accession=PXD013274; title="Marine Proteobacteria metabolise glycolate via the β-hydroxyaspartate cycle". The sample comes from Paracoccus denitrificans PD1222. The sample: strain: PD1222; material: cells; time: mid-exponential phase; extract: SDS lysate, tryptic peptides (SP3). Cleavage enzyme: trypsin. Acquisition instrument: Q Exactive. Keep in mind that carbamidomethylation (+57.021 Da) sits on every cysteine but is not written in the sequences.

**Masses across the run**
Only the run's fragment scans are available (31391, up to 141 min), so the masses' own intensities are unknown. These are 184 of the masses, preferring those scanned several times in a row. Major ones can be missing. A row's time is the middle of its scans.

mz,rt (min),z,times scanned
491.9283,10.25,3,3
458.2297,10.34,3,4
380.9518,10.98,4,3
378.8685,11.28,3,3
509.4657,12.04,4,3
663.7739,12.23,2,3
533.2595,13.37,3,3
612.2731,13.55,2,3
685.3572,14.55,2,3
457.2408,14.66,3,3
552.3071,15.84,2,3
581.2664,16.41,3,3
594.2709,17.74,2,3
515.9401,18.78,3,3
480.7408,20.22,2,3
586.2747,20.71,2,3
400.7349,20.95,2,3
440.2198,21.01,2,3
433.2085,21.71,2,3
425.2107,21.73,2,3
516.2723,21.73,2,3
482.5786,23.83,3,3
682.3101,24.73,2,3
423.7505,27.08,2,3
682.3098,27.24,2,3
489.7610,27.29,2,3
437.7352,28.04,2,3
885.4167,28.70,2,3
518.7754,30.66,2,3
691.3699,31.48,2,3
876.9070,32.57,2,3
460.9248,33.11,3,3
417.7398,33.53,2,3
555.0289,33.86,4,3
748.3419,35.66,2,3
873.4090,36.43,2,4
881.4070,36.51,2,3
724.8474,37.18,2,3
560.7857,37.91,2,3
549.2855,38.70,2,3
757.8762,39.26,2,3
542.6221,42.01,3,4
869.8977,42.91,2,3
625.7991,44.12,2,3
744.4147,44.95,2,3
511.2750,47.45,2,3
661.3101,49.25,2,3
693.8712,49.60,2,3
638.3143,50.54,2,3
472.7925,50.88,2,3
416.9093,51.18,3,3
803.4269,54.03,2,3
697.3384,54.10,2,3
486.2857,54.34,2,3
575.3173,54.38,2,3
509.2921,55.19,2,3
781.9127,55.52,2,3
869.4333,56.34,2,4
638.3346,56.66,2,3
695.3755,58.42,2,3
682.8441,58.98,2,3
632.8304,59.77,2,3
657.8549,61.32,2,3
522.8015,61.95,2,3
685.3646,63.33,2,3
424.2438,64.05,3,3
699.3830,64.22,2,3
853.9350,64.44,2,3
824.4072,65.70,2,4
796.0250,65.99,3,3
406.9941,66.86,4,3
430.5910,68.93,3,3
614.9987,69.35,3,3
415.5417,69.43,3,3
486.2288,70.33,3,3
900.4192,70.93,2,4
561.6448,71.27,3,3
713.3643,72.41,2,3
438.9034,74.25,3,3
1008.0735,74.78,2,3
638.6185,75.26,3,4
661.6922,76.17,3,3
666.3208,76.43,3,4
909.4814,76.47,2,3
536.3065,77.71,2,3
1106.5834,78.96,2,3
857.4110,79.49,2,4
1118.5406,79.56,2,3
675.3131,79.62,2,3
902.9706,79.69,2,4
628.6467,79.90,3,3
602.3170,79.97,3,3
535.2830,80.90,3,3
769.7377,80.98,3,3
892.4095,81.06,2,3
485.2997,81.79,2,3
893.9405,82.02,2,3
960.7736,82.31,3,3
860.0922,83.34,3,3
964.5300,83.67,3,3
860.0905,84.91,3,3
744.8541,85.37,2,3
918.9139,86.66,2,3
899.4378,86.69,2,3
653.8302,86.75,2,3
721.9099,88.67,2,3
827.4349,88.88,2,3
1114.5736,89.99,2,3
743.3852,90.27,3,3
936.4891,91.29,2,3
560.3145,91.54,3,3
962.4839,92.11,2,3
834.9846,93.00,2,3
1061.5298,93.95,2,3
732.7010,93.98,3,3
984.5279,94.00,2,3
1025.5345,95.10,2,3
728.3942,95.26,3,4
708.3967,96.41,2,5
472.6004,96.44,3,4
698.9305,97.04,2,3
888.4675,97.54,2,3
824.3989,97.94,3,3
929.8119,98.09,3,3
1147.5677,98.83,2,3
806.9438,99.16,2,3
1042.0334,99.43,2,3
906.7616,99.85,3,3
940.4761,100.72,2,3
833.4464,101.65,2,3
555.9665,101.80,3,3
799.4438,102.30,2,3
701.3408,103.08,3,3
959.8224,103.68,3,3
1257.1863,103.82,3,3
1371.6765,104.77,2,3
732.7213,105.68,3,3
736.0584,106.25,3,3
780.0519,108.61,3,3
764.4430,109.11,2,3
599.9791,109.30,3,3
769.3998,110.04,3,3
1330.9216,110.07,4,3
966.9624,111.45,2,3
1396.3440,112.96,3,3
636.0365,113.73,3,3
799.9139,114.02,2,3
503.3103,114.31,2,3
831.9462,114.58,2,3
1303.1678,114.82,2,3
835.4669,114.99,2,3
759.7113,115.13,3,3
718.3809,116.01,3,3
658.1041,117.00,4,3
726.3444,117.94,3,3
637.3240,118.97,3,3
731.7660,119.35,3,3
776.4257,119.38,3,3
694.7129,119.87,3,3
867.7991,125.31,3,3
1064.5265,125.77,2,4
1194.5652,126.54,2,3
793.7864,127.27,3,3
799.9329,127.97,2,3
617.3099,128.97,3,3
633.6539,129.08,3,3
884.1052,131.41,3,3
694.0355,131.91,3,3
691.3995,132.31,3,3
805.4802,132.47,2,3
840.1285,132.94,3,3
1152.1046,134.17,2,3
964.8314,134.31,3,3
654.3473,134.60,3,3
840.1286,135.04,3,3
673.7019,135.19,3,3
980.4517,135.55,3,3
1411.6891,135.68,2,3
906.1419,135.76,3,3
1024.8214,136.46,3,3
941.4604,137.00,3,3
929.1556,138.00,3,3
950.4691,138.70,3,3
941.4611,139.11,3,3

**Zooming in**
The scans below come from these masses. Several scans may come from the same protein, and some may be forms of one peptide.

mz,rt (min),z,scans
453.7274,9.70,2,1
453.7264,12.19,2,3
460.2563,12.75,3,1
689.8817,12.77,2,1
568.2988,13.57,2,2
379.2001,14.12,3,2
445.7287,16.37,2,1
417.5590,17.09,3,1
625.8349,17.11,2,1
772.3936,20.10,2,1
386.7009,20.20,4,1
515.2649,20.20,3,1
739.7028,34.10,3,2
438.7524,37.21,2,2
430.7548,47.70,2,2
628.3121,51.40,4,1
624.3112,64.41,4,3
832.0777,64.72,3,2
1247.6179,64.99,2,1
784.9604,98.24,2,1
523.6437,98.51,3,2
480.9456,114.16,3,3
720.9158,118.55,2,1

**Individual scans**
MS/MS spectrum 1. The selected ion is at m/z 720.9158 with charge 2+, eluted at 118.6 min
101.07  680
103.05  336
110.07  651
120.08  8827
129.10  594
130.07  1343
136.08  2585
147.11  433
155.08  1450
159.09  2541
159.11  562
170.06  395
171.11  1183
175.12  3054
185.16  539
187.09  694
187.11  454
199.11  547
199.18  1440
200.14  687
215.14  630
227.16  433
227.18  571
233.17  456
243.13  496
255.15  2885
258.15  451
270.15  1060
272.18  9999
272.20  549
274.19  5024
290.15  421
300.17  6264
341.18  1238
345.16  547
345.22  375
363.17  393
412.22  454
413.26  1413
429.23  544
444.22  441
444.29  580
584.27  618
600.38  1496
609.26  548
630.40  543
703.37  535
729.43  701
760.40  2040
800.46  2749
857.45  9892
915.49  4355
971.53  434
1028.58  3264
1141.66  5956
Peak annotations:
imm W 159.09
internal LG 171.11
y1+ 175.12
internal IL-CO 199.18
internal IL 227.18
a2+ 272.18
b2+ 300.17
y3+ 345.22
b3+ 413.26
y4+ 444.29
y6+ 600.38
y7+ 729.43
y8+ 800.46
y9+ 915.49
y10+ 1028.58
y11+ 1141.66
Peptide matches: {"WILIDAEGVVLGR": 0.99}

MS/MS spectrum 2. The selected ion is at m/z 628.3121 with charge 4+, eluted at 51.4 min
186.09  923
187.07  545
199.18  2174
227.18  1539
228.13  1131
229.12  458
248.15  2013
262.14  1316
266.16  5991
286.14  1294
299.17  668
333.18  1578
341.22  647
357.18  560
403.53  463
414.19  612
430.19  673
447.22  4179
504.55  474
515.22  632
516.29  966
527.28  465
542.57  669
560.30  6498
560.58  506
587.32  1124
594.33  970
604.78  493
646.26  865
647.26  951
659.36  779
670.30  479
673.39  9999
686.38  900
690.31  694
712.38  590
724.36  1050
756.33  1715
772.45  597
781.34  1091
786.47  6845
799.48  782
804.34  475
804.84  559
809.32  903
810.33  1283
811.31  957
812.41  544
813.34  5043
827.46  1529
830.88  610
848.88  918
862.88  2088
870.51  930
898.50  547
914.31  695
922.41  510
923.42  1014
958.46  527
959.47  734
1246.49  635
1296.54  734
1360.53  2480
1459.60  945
Peak annotations:
internal NA 186.09
internal AD 187.07
internal II-CO 199.18
internal II 227.18
internal IN 228.13
b2-H2O+ 248.15
y2+ 262.14
b2+ 266.16
internal INA 299.17
y3+ 333.18
internal IIN 341.22
b10+++ 403.53
y4-NH3+ 430.19
y4+ 447.22
b13+++ 504.55
b14+++ 542.57
y5+ 560.30
b10++ 604.78
b11++ 670.30
y6+ 673.39
b6+ 712.38
b13++ 756.33
y7+ 786.47
b14-H2O++ 804.34
b14-H2O++ iso1 804.84
b14++ 813.34
b15++ 862.88
Peptide matches: {"HKPTFTPHM[Oxidation]DMGDNVIIINADK": 0.70, "HKPTYTPHMDMGDNVIIINADK": 0.15, "HKPTFTPHMDM[Oxidation]GDNVIIINADK": 0.15}
Probably mixed in: RNEDMYLFSPHDVEK (3+), giving b4+ 515.22, b5+ 646.26, y6+ 724.36, b6+ 809.32, b7+ 922.41, y8+ 958.46

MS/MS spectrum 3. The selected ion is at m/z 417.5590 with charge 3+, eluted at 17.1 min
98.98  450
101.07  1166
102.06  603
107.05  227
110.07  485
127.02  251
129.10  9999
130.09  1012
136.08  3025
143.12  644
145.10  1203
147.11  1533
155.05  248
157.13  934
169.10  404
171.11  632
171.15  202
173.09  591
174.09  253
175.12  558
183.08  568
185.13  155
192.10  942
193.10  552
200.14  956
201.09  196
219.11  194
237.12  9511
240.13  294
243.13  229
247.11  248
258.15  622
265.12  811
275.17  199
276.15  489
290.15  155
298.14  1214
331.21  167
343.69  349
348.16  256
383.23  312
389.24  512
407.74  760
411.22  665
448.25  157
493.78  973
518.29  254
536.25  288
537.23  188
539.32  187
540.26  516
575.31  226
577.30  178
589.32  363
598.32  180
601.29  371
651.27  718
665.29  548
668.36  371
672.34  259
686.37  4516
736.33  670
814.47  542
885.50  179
Peak annotations:
imm E 102.06
y1-H2O+ 129.10
y1-NH3+ 130.09
imm Y 136.08
internal TA-CO 145.10
y1+ 147.11
internal PA 169.10
internal TA 173.09
internal AE-H2O 183.08
internal AK 200.14
internal AE 201.09
a2+ 237.12
internal EI 243.13
b2-H2O+ 247.11
y2-H2O+ 258.15
b2+ 265.12
y2+ 276.15
internal PAE 298.14
y6++ 343.69
b3-H2O+ 348.16
y3+ 389.24
y7++ 407.74
internal PAEI 411.22
y9++ 493.78
y4+ 518.29
internal PAEIE 540.26
y10++ 575.31
y5+ 589.32
y6-H2O+ 668.36
y6+ 686.37
y7+ 814.47
y8+ 885.50
Peptide matches: {"TYTAKPAEIEK": 0.99}

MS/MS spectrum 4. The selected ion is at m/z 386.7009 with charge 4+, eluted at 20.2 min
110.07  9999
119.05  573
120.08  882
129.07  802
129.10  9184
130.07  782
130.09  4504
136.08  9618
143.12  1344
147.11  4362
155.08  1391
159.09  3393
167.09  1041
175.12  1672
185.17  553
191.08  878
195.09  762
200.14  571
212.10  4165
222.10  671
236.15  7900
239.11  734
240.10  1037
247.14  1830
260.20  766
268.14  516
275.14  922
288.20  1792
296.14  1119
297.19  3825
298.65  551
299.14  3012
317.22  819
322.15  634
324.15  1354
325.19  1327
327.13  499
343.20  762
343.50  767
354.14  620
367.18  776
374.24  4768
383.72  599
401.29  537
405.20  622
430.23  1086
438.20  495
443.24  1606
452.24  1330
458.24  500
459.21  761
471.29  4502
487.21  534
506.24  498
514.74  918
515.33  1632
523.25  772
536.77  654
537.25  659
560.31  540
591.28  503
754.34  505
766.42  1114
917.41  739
Peak annotations:
imm H 110.07
y1-H2O+ 129.10
y1-NH3+ 130.09
imm Y 136.08
y1+ 147.11
internal PG 155.08
imm W 159.09
internal GH-CO 167.09
internal GH 195.09
internal PGG 212.10
y5++ 236.15
internal HT 239.11
y2+ 260.20
b2-NH3+ 275.14
internal YY-CO 299.14
y3+ 317.22
internal WH 324.15
internal PGGI 325.19
internal YY 327.13
y4+ 374.24
y8++ 383.72
b3-NH3+ 438.20
y9-H2O++ 443.24
y9++ 452.24
y5+ 471.29
internal YWH 487.21
y10-NH3++ 536.77
b8++ 537.25
y8+ 766.42
Peptide matches: {"KYYWHTGHPGGIK": 0.99}

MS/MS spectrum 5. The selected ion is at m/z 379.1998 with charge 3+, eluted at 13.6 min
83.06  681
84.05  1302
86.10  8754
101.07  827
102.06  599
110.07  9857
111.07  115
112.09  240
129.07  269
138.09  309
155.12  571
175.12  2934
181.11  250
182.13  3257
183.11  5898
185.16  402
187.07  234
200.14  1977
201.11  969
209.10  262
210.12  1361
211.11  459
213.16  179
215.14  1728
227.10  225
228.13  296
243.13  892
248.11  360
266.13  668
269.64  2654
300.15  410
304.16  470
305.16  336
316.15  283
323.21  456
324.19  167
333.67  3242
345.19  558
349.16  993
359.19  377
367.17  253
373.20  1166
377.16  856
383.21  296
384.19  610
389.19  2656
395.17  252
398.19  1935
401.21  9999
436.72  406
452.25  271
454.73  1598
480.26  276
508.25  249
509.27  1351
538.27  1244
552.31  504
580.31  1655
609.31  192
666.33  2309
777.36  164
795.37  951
Peak annotations:
imm E-H2O 84.05
imm L/I 86.10
a1+ 101.07
imm E 102.06
imm H 110.07
imm R-NH3 112.09
internal GA 129.07
y1+ 175.12
internal AH-CO 181.11
internal VL-CO 185.16
internal EG 187.07
a2+ 200.14
y3++ 201.11
internal AH 209.10
b2-H2O+ 210.12
b2-NH3+ 211.11
internal VL 213.16
internal LE-CO 215.14
internal PE 227.10
b2+ 228.13
internal LE 243.13
internal GAH 266.13
y4++ 269.64
internal LEG 300.15
y2+ 304.16
y5++ 305.16
b3-H2O+ 323.21
b3-NH3+ 324.19
y6++ 333.67
b7-H2O++ 359.19
prec-H2O+++ 373.20
y3-H2O+ 383.21
y3-NH3+ 384.19
y7-H2O++ 389.19
internal EGAH 395.17
y7++ 398.19
y3+ 401.21
b4-H2O+ 452.25
y8++ 454.73
b5-H2O+ 509.27
y4+ 538.27
b6-H2O+ 580.31
y5+ 609.31
y6+ 666.33
y7-H2O+ 777.36
y7+ 795.37
Peptide matches: {"QVLEGAHPER": 0.99}

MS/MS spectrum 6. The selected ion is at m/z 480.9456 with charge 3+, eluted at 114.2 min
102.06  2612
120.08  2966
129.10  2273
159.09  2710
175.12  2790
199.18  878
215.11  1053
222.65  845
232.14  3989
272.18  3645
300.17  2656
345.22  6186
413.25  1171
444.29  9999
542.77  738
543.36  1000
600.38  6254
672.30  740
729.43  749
Same neutral mass as scan 1, in a different charge state, but 4 min earlier. Recurring here: that scan's b2+, b3+, y1+, y3+, y4+, y6+ and y7+.
Peak annotations:
imm E 102.06
imm W 159.09
y1+ 175.12
y2-NH3+ 215.11
y4++ 222.65
y2+ 232.14
a2+ 272.18
b2+ 300.17
y3+ 345.22
b3+ 413.25
y4+ 444.29
y5+ 543.36
y6+ 600.38
y7+ 729.43
Peptide matches: {"WILIDAEGVVLGR": 0.99}

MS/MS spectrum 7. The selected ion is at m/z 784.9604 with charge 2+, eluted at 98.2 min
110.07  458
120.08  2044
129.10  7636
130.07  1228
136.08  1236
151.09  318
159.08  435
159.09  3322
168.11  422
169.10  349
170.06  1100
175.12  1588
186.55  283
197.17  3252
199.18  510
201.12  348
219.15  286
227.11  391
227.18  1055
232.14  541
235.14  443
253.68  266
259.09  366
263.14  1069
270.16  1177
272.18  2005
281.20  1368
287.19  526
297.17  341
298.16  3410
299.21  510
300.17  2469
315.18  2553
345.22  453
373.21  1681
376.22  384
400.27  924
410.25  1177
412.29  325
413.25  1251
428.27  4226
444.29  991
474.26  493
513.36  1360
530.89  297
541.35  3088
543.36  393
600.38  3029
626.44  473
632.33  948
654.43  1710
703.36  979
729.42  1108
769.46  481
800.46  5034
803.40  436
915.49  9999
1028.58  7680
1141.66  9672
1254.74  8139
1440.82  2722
Against scan 1, this peptide measures about 128.09 Da heavier. Shared peaks include that scan's y3+, y4+, y6+, y7+, y8+, y9+, y10+ and y11+. Moved by the same mass: scan 1's b2+ to 428.27 (b3+ here), b3+ to 541.35 (b4+ here).
Peak annotations:
imm W 159.09
y1+ 175.12
internal IL-CO 199.18
internal IL 227.18
y2+ 232.14
internal WI-CO 272.18
a2+ 287.19
b2-H2O+ 297.17
b2-NH3+ 298.16
internal WI 300.17
b2+ 315.18
y3+ 345.22
a3+ 400.27
b3-H2O+ 410.25
internal WIL 413.25
b3+ 428.27
y4+ 444.29
a4+ 513.36
b4+ 541.35
y5+ 543.36
y6+ 600.38
a5+ 626.44
b5+ 654.43
y7+ 729.42
b6+ 769.46
y8+ 800.46
y9+ 915.49
y10+ 1028.58
y11+ 1141.66
y12+ 1254.74
y13+ 1440.82
Peptide matches: {"KWILIDAEGVVLGR": 0.99}

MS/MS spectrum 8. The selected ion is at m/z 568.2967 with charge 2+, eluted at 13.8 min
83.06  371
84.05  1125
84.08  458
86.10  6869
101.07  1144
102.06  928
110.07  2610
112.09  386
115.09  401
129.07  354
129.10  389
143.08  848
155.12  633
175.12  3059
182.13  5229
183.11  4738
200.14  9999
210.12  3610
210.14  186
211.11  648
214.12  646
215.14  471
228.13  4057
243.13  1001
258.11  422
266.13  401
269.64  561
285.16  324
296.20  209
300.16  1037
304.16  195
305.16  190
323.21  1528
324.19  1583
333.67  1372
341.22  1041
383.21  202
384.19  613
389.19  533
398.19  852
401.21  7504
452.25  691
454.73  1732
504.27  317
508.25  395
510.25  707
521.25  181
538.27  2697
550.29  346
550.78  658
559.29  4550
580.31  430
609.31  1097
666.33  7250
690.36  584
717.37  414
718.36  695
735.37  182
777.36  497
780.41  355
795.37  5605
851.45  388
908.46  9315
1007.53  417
Same neutral mass as scan 5, in a different charge state and at about the same time. Shared peaks include that scan's y4+, y5+, y5++, y6+, y6++, y7+, y7++ and y8++.
Peak annotations:
imm E-H2O 84.05
imm L/I 86.10
a1+ 101.07
imm E 102.06
imm H 110.07
imm R-NH3 112.09
internal GA 129.07
y1+ 175.12
a2+ 200.14
b2-H2O+ 210.12
b2-NH3+ 211.11
internal LE-CO 215.14
b2+ 228.13
internal LE 243.13
internal EGA 258.11
internal GAH 266.13
internal LEG 300.16
y2+ 304.16
y5++ 305.16
b3-H2O+ 323.21
b3-NH3+ 324.19
y6++ 333.67
b3+ 341.22
y3-H2O+ 383.21
y3-NH3+ 384.19
y7-H2O++ 389.19
y7++ 398.19
y3+ 401.21
b4-H2O+ 452.25
y8++ 454.73
y9++ 504.27
b5-NH3+ 510.25
y4-NH3+ 521.25
y4+ 538.27
prec-H2O++ 559.29
b6-H2O+ 580.31
y5+ 609.31
y6+ 666.33
b7-H2O+ 717.37
b7-NH3+ 718.36
y7-H2O+ 777.36
y7+ 795.37
y8+ 908.46
y9+ 1007.53
Peptide matches: {"QVLEGAHPER": 0.99}
Probably mixed in: AAAAASSASTVTK (2+), giving b2+ 143.08, b3+ 214.12, b4+ 285.16, y8+ 780.41, y9+ 851.45

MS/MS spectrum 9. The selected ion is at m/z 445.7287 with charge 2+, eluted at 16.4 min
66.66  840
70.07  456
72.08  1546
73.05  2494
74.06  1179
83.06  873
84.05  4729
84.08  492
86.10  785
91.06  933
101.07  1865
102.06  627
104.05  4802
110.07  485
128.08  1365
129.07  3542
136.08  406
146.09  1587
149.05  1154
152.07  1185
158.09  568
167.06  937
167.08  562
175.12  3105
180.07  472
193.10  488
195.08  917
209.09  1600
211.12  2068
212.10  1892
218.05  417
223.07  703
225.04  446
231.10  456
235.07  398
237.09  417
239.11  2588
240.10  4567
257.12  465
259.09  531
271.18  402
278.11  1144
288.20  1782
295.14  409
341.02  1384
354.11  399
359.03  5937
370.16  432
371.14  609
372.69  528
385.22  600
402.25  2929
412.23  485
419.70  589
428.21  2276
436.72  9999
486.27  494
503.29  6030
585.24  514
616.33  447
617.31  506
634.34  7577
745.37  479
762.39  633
Peak annotations:
imm T 74.06
imm Q-NH3 84.05
imm L/I 86.10
a1+ 101.07
imm M 104.05
y1-NH3+ 158.09
y1+ 175.12
b2-H2O+ 239.11
b2-NH3+ 240.10
b2+ 257.12
y2-NH3+ 271.18
y2+ 288.20
b3-H2O+ 370.16
b3-NH3+ 371.14
y6-H2O++ 372.69
y3-NH3+ 385.22
y3+ 402.25
prec-H2O++ 436.72
y4-NH3+ 486.27
y4+ 503.29
b5-H2O+ 585.24
y5-H2O+ 616.33
y5-NH3+ 617.31
y5+ 634.34
y6-NH3+ 745.37
y6+ 762.39
Peptide matches: {"QQMTNLR": 0.99}

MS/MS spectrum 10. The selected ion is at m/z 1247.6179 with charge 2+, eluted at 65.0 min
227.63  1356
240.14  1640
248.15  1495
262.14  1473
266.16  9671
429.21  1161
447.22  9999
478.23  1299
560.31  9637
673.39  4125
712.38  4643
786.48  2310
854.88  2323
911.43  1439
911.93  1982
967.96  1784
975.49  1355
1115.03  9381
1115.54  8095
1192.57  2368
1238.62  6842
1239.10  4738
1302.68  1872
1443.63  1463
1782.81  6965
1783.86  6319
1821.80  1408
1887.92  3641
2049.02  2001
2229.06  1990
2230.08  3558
Peak annotations:
b2-H2O+ 248.15
y2+ 262.14
b2+ 266.16
y4-H2O+ 429.21
y4+ 447.22
y5+ 560.31
y6+ 673.39
b6+ 712.38
y7+ 786.48
b15++ 854.88
b16++ 911.43
b16++ iso1 911.93
b17++ 967.96
y20++ 1115.03
b10+ 1192.57
prec-H2O++ 1238.62
prec-NH3++ 1239.10
y12+ 1302.68
y20+ 2229.06
y20+ iso1 2230.08
Peptide matches: {"HKPTFTPHMDMGDNVIIINADK": 0.90}

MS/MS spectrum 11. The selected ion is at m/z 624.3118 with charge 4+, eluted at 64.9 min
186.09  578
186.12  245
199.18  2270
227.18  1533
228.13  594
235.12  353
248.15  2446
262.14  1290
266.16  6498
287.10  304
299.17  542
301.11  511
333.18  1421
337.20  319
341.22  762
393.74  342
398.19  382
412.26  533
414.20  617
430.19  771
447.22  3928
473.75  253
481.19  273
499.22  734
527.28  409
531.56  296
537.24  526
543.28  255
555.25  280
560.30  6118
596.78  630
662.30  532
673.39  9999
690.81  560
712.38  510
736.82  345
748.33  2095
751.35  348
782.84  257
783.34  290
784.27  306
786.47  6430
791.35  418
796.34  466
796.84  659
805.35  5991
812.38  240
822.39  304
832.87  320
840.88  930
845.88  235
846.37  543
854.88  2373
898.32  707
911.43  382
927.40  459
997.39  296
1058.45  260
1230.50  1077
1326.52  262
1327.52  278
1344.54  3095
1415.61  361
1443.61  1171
Same neutral mass as scan 10, at another charge and at about the same time. Recurring here: that scan's b6+, b15++, b16++, y2+, y4+, y5+, y6+ and y7+.
Peak annotations:
internal NA 186.09
internal II-CO 199.18
internal II 227.18
internal IN 228.13
internal PH 235.12
b2-H2O+ 248.15
y2+ 262.14
b2+ 266.16
internal GDN 287.10
internal INA 299.17
internal NAD 301.11
y3+ 333.18
y6++ 337.20
internal IIN 341.22
y7++ 393.74
b10+++ 398.19
internal IINA 412.26
internal INAD 414.20
y4-NH3+ 430.19
y4+ 447.22
b8++ 473.75
internal PHMD 481.19
b13+++ 499.22
b14+++ 537.24
y5-NH3+ 543.28
y5+ 560.30
b10++ 596.78
b11++ 662.30
y6+ 673.39
b12++ 690.81
b6+ 712.38
b13++ 748.33
y7+ 786.47
b14-H2O++ 796.34
b14-NH3++ 796.84
b14++ 805.35
b15-H2O++ 845.88
b15-NH3++ 846.37
b15++ 854.88
b16++ 911.43
Peptide matches: {"HKPTFTPHMDMGDNVIIINADK": 0.99}

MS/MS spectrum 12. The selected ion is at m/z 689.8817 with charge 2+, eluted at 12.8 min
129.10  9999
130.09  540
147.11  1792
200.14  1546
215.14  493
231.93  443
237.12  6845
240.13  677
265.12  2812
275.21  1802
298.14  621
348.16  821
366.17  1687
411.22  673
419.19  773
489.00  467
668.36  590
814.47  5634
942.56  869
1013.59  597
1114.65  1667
Relative to scan 3, the neutral mass is about 128.09 Da heavier. Shared peaks include scan 3's b2+ and y1+. Moved by the same mass: scan 3's y6+ to 814.47 (y7+ here), y7+ to 942.56 (y8+ here), y8+ to 1013.59 (y9+ here).
Peak annotations:
y1-H2O+ 129.10
y1-NH3+ 130.09
y1+ 147.11
internal AK 200.14
a2+ 237.12
b2+ 265.12
y2+ 275.21
internal PAE 298.14
b3-H2O+ 348.16
b3+ 366.17
internal PAEI 411.22
b4-H2O+ 419.19
internal PAEIEK 668.36
y7+ 814.47
y8+ 942.56
y9+ 1013.59
y10+ 1114.65
Peptide matches: {"TYTAKPAEIEKK": 0.99}

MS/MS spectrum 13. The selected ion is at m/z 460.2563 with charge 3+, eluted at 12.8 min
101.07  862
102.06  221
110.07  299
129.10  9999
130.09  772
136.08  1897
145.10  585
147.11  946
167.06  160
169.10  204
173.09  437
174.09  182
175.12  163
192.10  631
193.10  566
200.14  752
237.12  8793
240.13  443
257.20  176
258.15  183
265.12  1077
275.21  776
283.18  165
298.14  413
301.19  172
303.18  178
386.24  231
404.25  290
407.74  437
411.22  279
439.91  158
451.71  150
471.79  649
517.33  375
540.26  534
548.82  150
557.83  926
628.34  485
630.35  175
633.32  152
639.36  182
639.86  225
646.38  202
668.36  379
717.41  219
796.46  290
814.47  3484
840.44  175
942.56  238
Same neutral mass as scan 12, at another charge and at about the same time. Recurring here: that scan's b2+, y1+, y2+, y7+ and y8+.
Peak annotations:
imm E 102.06
y1-H2O+ 129.10
y1-NH3+ 130.09
imm Y 136.08
internal TA-CO 145.10
y1+ 147.11
internal PA 169.10
internal TA 173.09
internal AK 200.14
a2+ 237.12
internal EK-H2O 240.13
y2-H2O+ 257.20
internal EK 258.15
b2+ 265.12
y2+ 275.21
internal TAK-H2O 283.18
internal PAE 298.14
internal TAK 301.19
y3-H2O+ 386.24
y3+ 404.25
y7++ 407.74
internal PAEI 411.22
y8++ 471.79
y4+ 517.33
internal PAEIE 540.26
y10-H2O++ 548.82
y10++ 557.83
y11-H2O++ 630.35
y11++ 639.36
y11++ iso1 639.86
y5+ 646.38
internal PAEIEK 668.36
y6+ 717.41
y7-H2O+ 796.46
y7+ 814.47
y8+ 942.56
Peptide matches: {"TYTAKPAEIEKK": 0.99}

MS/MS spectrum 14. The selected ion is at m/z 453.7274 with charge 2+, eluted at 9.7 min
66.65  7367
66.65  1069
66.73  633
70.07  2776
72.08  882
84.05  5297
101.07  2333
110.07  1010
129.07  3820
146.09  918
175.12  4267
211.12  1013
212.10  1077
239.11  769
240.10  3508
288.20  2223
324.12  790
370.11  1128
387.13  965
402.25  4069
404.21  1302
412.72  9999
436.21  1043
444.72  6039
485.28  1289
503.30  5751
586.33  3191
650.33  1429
Relative to scan 9, this peptide measures about 16.00 Da heavier. Shared peaks include scan 9's y1+, y2+, y3+ and y4+. Shifted by that mass: scan 9's y5+ to 650.33.
Peak annotations:
imm Q-NH3 84.05
a1+ 101.07
y1+ 175.12
b2-H2O+ 239.11
b2-NH3+ 240.10
y2+ 288.20
b3-NH3+ 387.13
y3+ 402.25
prec-H2O++ 444.72
y4-H2O+ 485.28
y4+ 503.30
y5-CH4SO+ 586.33
y5+ 650.33
Peptide matches: {"QQM[Oxidation]TNLR": 0.99}

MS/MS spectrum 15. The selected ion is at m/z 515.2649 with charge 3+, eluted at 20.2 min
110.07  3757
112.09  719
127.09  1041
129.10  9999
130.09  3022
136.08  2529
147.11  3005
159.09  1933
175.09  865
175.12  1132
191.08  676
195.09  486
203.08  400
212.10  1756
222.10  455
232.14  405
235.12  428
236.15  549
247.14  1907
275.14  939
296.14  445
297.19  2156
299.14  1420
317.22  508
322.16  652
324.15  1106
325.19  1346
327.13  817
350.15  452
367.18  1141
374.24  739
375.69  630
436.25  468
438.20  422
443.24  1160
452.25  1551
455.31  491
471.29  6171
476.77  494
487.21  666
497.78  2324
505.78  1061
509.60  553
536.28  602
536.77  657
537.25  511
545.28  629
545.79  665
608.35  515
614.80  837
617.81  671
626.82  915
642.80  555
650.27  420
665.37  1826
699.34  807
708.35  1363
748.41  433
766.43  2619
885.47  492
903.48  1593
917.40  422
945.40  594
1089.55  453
The same neutral mass as scan 4, in a different charge state and at about the same time. The peaks in common include that scan's b8++, y1+, y3+, y4+, y5+, y5++, y8+ and y9++.
Peak annotations:
imm H 110.07
y1-H2O+ 129.10
y1-NH3+ 130.09
imm Y 136.08
y1+ 147.11
imm W 159.09
internal GH 195.09
internal PGG 212.10
internal HP 235.12
y5++ 236.15
b2-NH3+ 275.14
internal HTG 296.14
internal YY-CO 299.14
y3+ 317.22
internal YW-CO 322.16
internal WH 324.15
internal PGGI 325.19
internal YY 327.13
internal YW 350.15
y4+ 374.24
b3-NH3+ 438.20
y9-H2O++ 443.24
y9++ 452.25
y5+ 471.29
internal YWH 487.21
prec-NH3+++ 509.60
y10-H2O++ 536.28
y10-NH3++ 536.77
b8++ 537.25
y10++ 545.28
y10++ iso1 545.79
y6+ 608.35
y11-H2O++ 617.81
y11++ 626.82
b11++ 642.80
internal YYWH 650.27
y7+ 665.37
b12++ 699.34
y12++ 708.35
y8-H2O+ 748.41
y8+ 766.43
y9-H2O+ 885.47
y9+ 903.48
y10+ 1089.55
Peptide matches: {"KYYWHTGHPGGIK": 0.99}

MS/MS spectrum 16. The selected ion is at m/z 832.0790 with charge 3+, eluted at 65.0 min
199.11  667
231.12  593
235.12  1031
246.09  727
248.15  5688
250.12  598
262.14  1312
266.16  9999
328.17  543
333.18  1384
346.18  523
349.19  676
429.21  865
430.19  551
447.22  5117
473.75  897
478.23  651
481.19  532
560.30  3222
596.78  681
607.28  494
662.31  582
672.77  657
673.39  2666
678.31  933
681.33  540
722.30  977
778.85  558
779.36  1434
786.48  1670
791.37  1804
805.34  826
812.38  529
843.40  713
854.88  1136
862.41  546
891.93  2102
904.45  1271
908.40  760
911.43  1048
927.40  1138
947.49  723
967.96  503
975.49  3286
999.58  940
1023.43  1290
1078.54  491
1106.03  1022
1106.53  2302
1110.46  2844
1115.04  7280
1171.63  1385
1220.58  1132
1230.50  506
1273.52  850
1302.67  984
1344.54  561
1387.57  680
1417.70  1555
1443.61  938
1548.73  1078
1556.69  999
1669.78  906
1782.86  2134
The same neutral mass as scan 11, at another charge and at about the same time. Recurring here: scan 11's b10++, b15++, b16++, y2+, y3+, y4+, y5+ and y6+.
Peak annotations:
internal PT 199.11
internal PH 235.12
b2-H2O+ 248.15
y2+ 262.14
b2+ 266.16
internal PTF-H2O 328.17
y3+ 333.18
internal PTF 346.18
y4-H2O+ 429.21
y4-NH3+ 430.19
y4+ 447.22
b8++ 473.75
internal PHMD 481.19
y5+ 560.30
b10++ 596.78
y6+ 673.39
internal PTFTPH 681.33
y15++ 843.40
b15++ 854.88
y16++ 891.93
b16++ 911.43
b17++ 967.96
y9+ 999.58
y20-H2O++ 1106.03
y20-NH3++ 1106.53
y20++ 1115.04
y11+ 1171.63
y12+ 1302.67
y13+ 1417.70
y14+ 1548.73
y16+ 1782.86
Peptide matches: {"HKPTFTPHMDMGDNVIIINADK": 0.99}

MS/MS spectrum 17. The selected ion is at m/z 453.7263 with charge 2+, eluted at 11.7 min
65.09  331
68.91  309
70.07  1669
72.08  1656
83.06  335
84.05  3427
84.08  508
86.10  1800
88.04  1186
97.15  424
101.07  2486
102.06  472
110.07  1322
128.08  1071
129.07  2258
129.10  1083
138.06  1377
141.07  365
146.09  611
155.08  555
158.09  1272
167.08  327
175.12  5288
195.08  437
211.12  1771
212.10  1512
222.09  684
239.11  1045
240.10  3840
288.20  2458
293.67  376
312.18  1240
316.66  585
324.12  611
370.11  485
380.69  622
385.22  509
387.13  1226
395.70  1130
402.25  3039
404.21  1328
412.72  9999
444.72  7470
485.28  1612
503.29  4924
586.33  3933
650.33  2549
Same precursor as scan 14, but 2 min later. The peaks in common include that scan's y1+, y2+, y3+, y4+ and y5+.
Peak annotations:
imm Q-NH3 84.05
imm L/I 86.10
a1+ 101.07
y1-NH3+ 158.09
y1+ 175.12
b2-H2O+ 239.11
b2-NH3+ 240.10
y2+ 288.20
y5-H2O++ 316.66
y6-H2O++ 380.69
y3-NH3+ 385.22
b3-NH3+ 387.13
y3+ 402.25
prec-H2O++ 444.72
y4-H2O+ 485.28
y4+ 503.29
y5-CH4SO+ 586.33
y5+ 650.33
Peptide matches: {"QQM[Oxidation]TNLR": 0.99}

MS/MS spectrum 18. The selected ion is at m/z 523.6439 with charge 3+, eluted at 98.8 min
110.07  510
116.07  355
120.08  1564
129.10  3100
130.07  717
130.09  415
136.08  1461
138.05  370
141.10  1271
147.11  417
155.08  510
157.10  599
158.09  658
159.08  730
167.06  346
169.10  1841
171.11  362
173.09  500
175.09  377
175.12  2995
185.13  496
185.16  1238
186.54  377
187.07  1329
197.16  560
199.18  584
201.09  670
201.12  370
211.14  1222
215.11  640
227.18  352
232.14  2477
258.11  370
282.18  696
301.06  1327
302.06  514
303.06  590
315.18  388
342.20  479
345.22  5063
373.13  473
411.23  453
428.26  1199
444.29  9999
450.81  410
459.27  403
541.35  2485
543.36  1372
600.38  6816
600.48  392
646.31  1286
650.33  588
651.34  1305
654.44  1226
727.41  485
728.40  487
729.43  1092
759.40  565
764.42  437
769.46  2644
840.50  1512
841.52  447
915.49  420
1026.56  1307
Same neutral mass as scan 7, at another charge. The peaks in common include that scan's y1+, y2+, y3+, y4+, y5+, y6+, y7+ and y9+.
Peak annotations:
internal GV-CO 129.10
internal GV 157.10
b2++ 158.09
internal DA-CO 159.08
internal LG 171.11
internal AE-CO 173.09
y1+ 175.12
internal DA 187.07
internal IL-CO 199.18
internal AE 201.09
y2-NH3+ 215.11
internal IL 227.18
y2+ 232.14
internal AEG 258.11
b2+ 315.18
internal LID 342.20
y3+ 345.22
internal DAEG 373.13
b3+ 428.26
y4+ 444.29
b4+ 541.35
y5+ 543.36
y6+ 600.38
b5+ 654.44
y7+ 729.43
b6+ 769.46
b7+ 840.50
y9+ 915.49
b9+ 1026.56
Peptide matches: {"KWILIDAEGVVLGR": 0.99}

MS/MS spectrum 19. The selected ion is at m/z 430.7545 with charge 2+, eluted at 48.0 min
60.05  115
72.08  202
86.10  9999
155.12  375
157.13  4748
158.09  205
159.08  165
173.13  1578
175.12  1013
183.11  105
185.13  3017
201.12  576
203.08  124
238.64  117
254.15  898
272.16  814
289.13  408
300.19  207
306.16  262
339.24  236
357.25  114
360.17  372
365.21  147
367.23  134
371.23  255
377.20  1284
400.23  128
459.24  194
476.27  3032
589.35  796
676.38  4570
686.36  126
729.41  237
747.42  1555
Peak annotations:
imm S 60.05
imm V 72.08
imm L/I 86.10
a2+ 157.13
y1-NH3+ 158.09
internal AS 159.08
internal SI-CO 173.13
y1+ 175.12
internal SI-H2O 183.11
b2+ 185.13
internal SI 201.12
internal AM 203.08
y4++ 238.64
b3-H2O+ 254.15
b3+ 272.16
y2-NH3+ 289.13
internal SIV 300.19
y2+ 306.16
y3-NH3+ 360.17
y7-H2O++ 365.21
b4-H2O+ 367.23
internal ASIV 371.23
y3+ 377.20
y4-NH3+ 459.24
y4+ 476.27
y5+ 589.35
y6+ 676.38
y7-H2O+ 729.41
y7+ 747.42
Peptide matches: {"LASIVAMR": 0.99}

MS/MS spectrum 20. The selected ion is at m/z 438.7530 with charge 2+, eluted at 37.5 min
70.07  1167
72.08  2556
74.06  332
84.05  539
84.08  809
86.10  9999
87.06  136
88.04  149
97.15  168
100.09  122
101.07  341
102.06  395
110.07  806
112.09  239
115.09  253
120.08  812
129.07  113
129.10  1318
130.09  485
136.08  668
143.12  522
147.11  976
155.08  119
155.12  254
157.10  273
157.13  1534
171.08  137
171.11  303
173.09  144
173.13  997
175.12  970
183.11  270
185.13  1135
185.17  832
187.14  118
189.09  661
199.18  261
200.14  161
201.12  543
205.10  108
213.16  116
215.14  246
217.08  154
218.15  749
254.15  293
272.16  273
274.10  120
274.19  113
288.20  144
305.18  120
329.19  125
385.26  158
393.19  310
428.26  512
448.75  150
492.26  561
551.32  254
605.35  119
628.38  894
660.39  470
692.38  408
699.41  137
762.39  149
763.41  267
Relative to scan 19, this peptide measures about 16.00 Da heavier. Recurring here: that scan's b2+, b3+ and y1+. Shifted by that mass: that scan's y3+ to 393.19, y4+ to 492.26, y5+ to 605.35, y6+ to 692.38, y7+ to 763.41.
Peak annotations:
imm V 72.08
imm L/I 86.10
imm R-NH3 112.09
internal VA-CO 143.12
a2+ 157.13
internal VA 171.11
internal SI-CO 173.13
y1+ 175.12
internal SI-H2O 183.11
b2+ 185.13
internal IV-CO 185.17
internal SI 201.12
internal IV 213.16
b3-H2O+ 254.15
b3+ 272.16
y3-CH4SO+ 329.19
y3+ 393.19
y4-CH4SO+ 428.26
y4+ 492.26
y5+ 605.35
y6-CH4SO+ 628.38
y6+ 692.38
y7+ 763.41
Peptide matches: {"LASIVAM[Oxidation]R": 0.99}

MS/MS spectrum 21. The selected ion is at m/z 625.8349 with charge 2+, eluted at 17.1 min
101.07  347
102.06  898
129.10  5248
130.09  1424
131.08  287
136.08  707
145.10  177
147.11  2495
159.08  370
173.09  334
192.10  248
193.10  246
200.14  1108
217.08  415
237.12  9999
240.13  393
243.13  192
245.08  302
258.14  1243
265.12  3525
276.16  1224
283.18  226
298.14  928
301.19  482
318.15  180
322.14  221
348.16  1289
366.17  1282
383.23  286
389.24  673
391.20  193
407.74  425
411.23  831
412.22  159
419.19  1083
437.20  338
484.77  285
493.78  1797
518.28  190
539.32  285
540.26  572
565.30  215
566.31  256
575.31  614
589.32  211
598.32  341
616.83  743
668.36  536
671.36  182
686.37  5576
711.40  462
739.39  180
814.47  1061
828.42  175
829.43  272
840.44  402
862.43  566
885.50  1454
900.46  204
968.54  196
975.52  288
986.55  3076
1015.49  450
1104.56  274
Same neutral mass as scan 3, at another charge and at about the same time. Recurring here: that scan's y4+, y5+, y6+, y7+, y7++, y8+, y9++ and y10++.
Peak annotations:
imm E 102.06
y1-H2O+ 129.10
y1-NH3+ 130.09
imm Y 136.08
internal TA-CO 145.10
y1+ 147.11
internal TA 173.09
internal AK 200.14
a2+ 237.12
internal EI 243.13
y2-H2O+ 258.14
b2+ 265.12
y2+ 276.16
internal TAK-H2O 283.18
internal PAE 298.14
internal TAK 301.19
b3-H2O+ 348.16
b3+ 366.17
y3+ 389.24
y7++ 407.74
internal PAEI 411.23
b4-H2O+ 419.19
b4+ 437.20
y9-H2O++ 484.77
y9++ 493.78
y4+ 518.28
b5+ 565.30
y10-H2O++ 566.31
y10++ 575.31
y5+ 589.32
prec-H2O++ 616.83
y6-H2O+ 668.36
y6+ 686.37
y7+ 814.47
b8+ 862.43
y8+ 885.50
y9-H2O+ 968.54
b9+ 975.52
y9+ 986.55
b10+ 1104.56
Peptide matches: {"TYTAKPAEIEK": 0.99}

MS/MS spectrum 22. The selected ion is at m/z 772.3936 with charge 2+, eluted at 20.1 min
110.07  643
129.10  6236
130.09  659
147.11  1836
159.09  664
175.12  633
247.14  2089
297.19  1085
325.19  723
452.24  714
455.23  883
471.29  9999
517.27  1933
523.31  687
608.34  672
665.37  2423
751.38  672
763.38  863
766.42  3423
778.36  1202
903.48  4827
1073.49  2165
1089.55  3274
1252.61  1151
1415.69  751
The same neutral mass as scan 15, at another charge and at about the same time. Shared peaks include scan 15's y1+, y5+, y6+, y7+, y8+, y9+, y9++ and y10+.
Peak annotations:
imm H 110.07
y1-H2O+ 129.10
y1-NH3+ 130.09
y1+ 147.11
imm W 159.09
internal PGGI 325.19
y9++ 452.24
b3+ 455.23
y5+ 471.29
y6+ 608.34
y7+ 665.37
prec-H2O++ 763.38
y8+ 766.42
b5+ 778.36
y9+ 903.48
b8+ 1073.49
y10+ 1089.55
y11+ 1252.61
y12+ 1415.69
Peptide matches: {"KYYWHTGHPGGIK": 0.99}

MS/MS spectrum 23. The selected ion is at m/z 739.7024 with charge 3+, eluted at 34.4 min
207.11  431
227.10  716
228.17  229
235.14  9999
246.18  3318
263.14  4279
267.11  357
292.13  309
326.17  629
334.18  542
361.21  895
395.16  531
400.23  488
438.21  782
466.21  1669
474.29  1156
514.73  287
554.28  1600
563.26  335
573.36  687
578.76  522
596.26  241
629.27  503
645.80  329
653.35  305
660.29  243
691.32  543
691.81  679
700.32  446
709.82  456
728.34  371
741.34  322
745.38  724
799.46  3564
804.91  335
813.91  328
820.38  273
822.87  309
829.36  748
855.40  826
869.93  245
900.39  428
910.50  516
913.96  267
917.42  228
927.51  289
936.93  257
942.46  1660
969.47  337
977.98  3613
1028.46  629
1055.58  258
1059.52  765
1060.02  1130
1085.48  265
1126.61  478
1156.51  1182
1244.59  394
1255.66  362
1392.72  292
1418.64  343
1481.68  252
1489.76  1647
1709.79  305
Peak annotations:
internal PE 227.10
y2-H2O+ 228.17
a2+ 235.14
y2+ 246.18
b2+ 263.14
internal EH 267.11
internal YAG 292.13
internal PEV 326.17
b3+ 334.18
y3+ 361.21
internal GAEH 395.16
y7++ 400.23
internal HEAQ 466.21
y4+ 474.29
internal PEVLD 554.28
internal PHEAQ 563.26
y5+ 573.36
b12++ 645.80
internal PEVLDV 653.35
internal PHEAQQ 691.32
b13++ 709.82
b7+ 728.34
y13++ 745.38
y7+ 799.46
y14-H2O++ 804.91
y14++ 813.91
b15++ 822.87
y15-NH3++ 869.93
y8-NH3+ 910.50
y16++ 913.96
y8+ 927.51
y17++ 942.46
y18-NH3++ 969.47
y18++ 977.98
y9+ 1055.58
y19++ 1059.52
y19++ iso1 1060.02
y10+ 1126.61
y11+ 1255.66
y12+ 1392.72
b13+ 1418.64
y13+ 1489.76
Peptide matches: {"VYAGAEHPHEAQQPEVLDVK": 0.99}

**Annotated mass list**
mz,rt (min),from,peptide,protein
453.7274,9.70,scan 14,QQM[Oxidation]TNLR,rplM
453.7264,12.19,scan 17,QQM[Oxidation]TNLR,rplM
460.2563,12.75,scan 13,TYTAKPAEIEKK,rplM
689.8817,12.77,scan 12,TYTAKPAEIEKK,rplM
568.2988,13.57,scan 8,QVLEGAHPER,rplM
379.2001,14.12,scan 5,QVLEGAHPER,rplM
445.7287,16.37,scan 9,QQMTNLR,rplM
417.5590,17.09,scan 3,TYTAKPAEIEK,rplM
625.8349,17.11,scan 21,TYTAKPAEIEK,rplM
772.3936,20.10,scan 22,KYYWHTGHPGGIK,rplM
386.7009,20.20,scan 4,KYYWHTGHPGGIK,rplM
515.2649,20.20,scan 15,KYYWHTGHPGGIK,rplM
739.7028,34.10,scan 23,VYAGAEHPHEAQQPEVLDVK,rplM
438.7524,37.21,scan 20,LASIVAM[Oxidation]R,rplM
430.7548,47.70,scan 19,LASIVAMR,rplM
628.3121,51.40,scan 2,HKPTFTPHM[Oxidation]DMGDNVIIINADK (modification uncertain),rplM
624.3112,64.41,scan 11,HKPTFTPHMDMGDNVIIINADK,rplM
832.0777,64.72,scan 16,HKPTFTPHMDMGDNVIIINADK,rplM
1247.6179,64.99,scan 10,HKPTFTPHMDMGDNVIIINADK,rplM
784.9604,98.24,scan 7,KWILIDAEGVVLGR,rplM
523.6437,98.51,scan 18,KWILIDAEGVVLGR,rplM
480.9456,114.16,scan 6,WILIDAEGVVLGR,rplM
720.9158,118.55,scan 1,WILIDAEGVVLGR,rplM

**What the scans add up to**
- Scans 1, 2, 3, 4, 5, 6, 7, 8, 9, 10, 11, 12, 13, 14, 15, 16, 17, 18, 19, 20, 21, 22 and 23: 10 peptides of Large ribosomal subunit protein uL13 (rplM, A1B6A9). These scans cover residues 3-35, 40-61, 73-85, 91-100 and 118-144 of its 154 residues.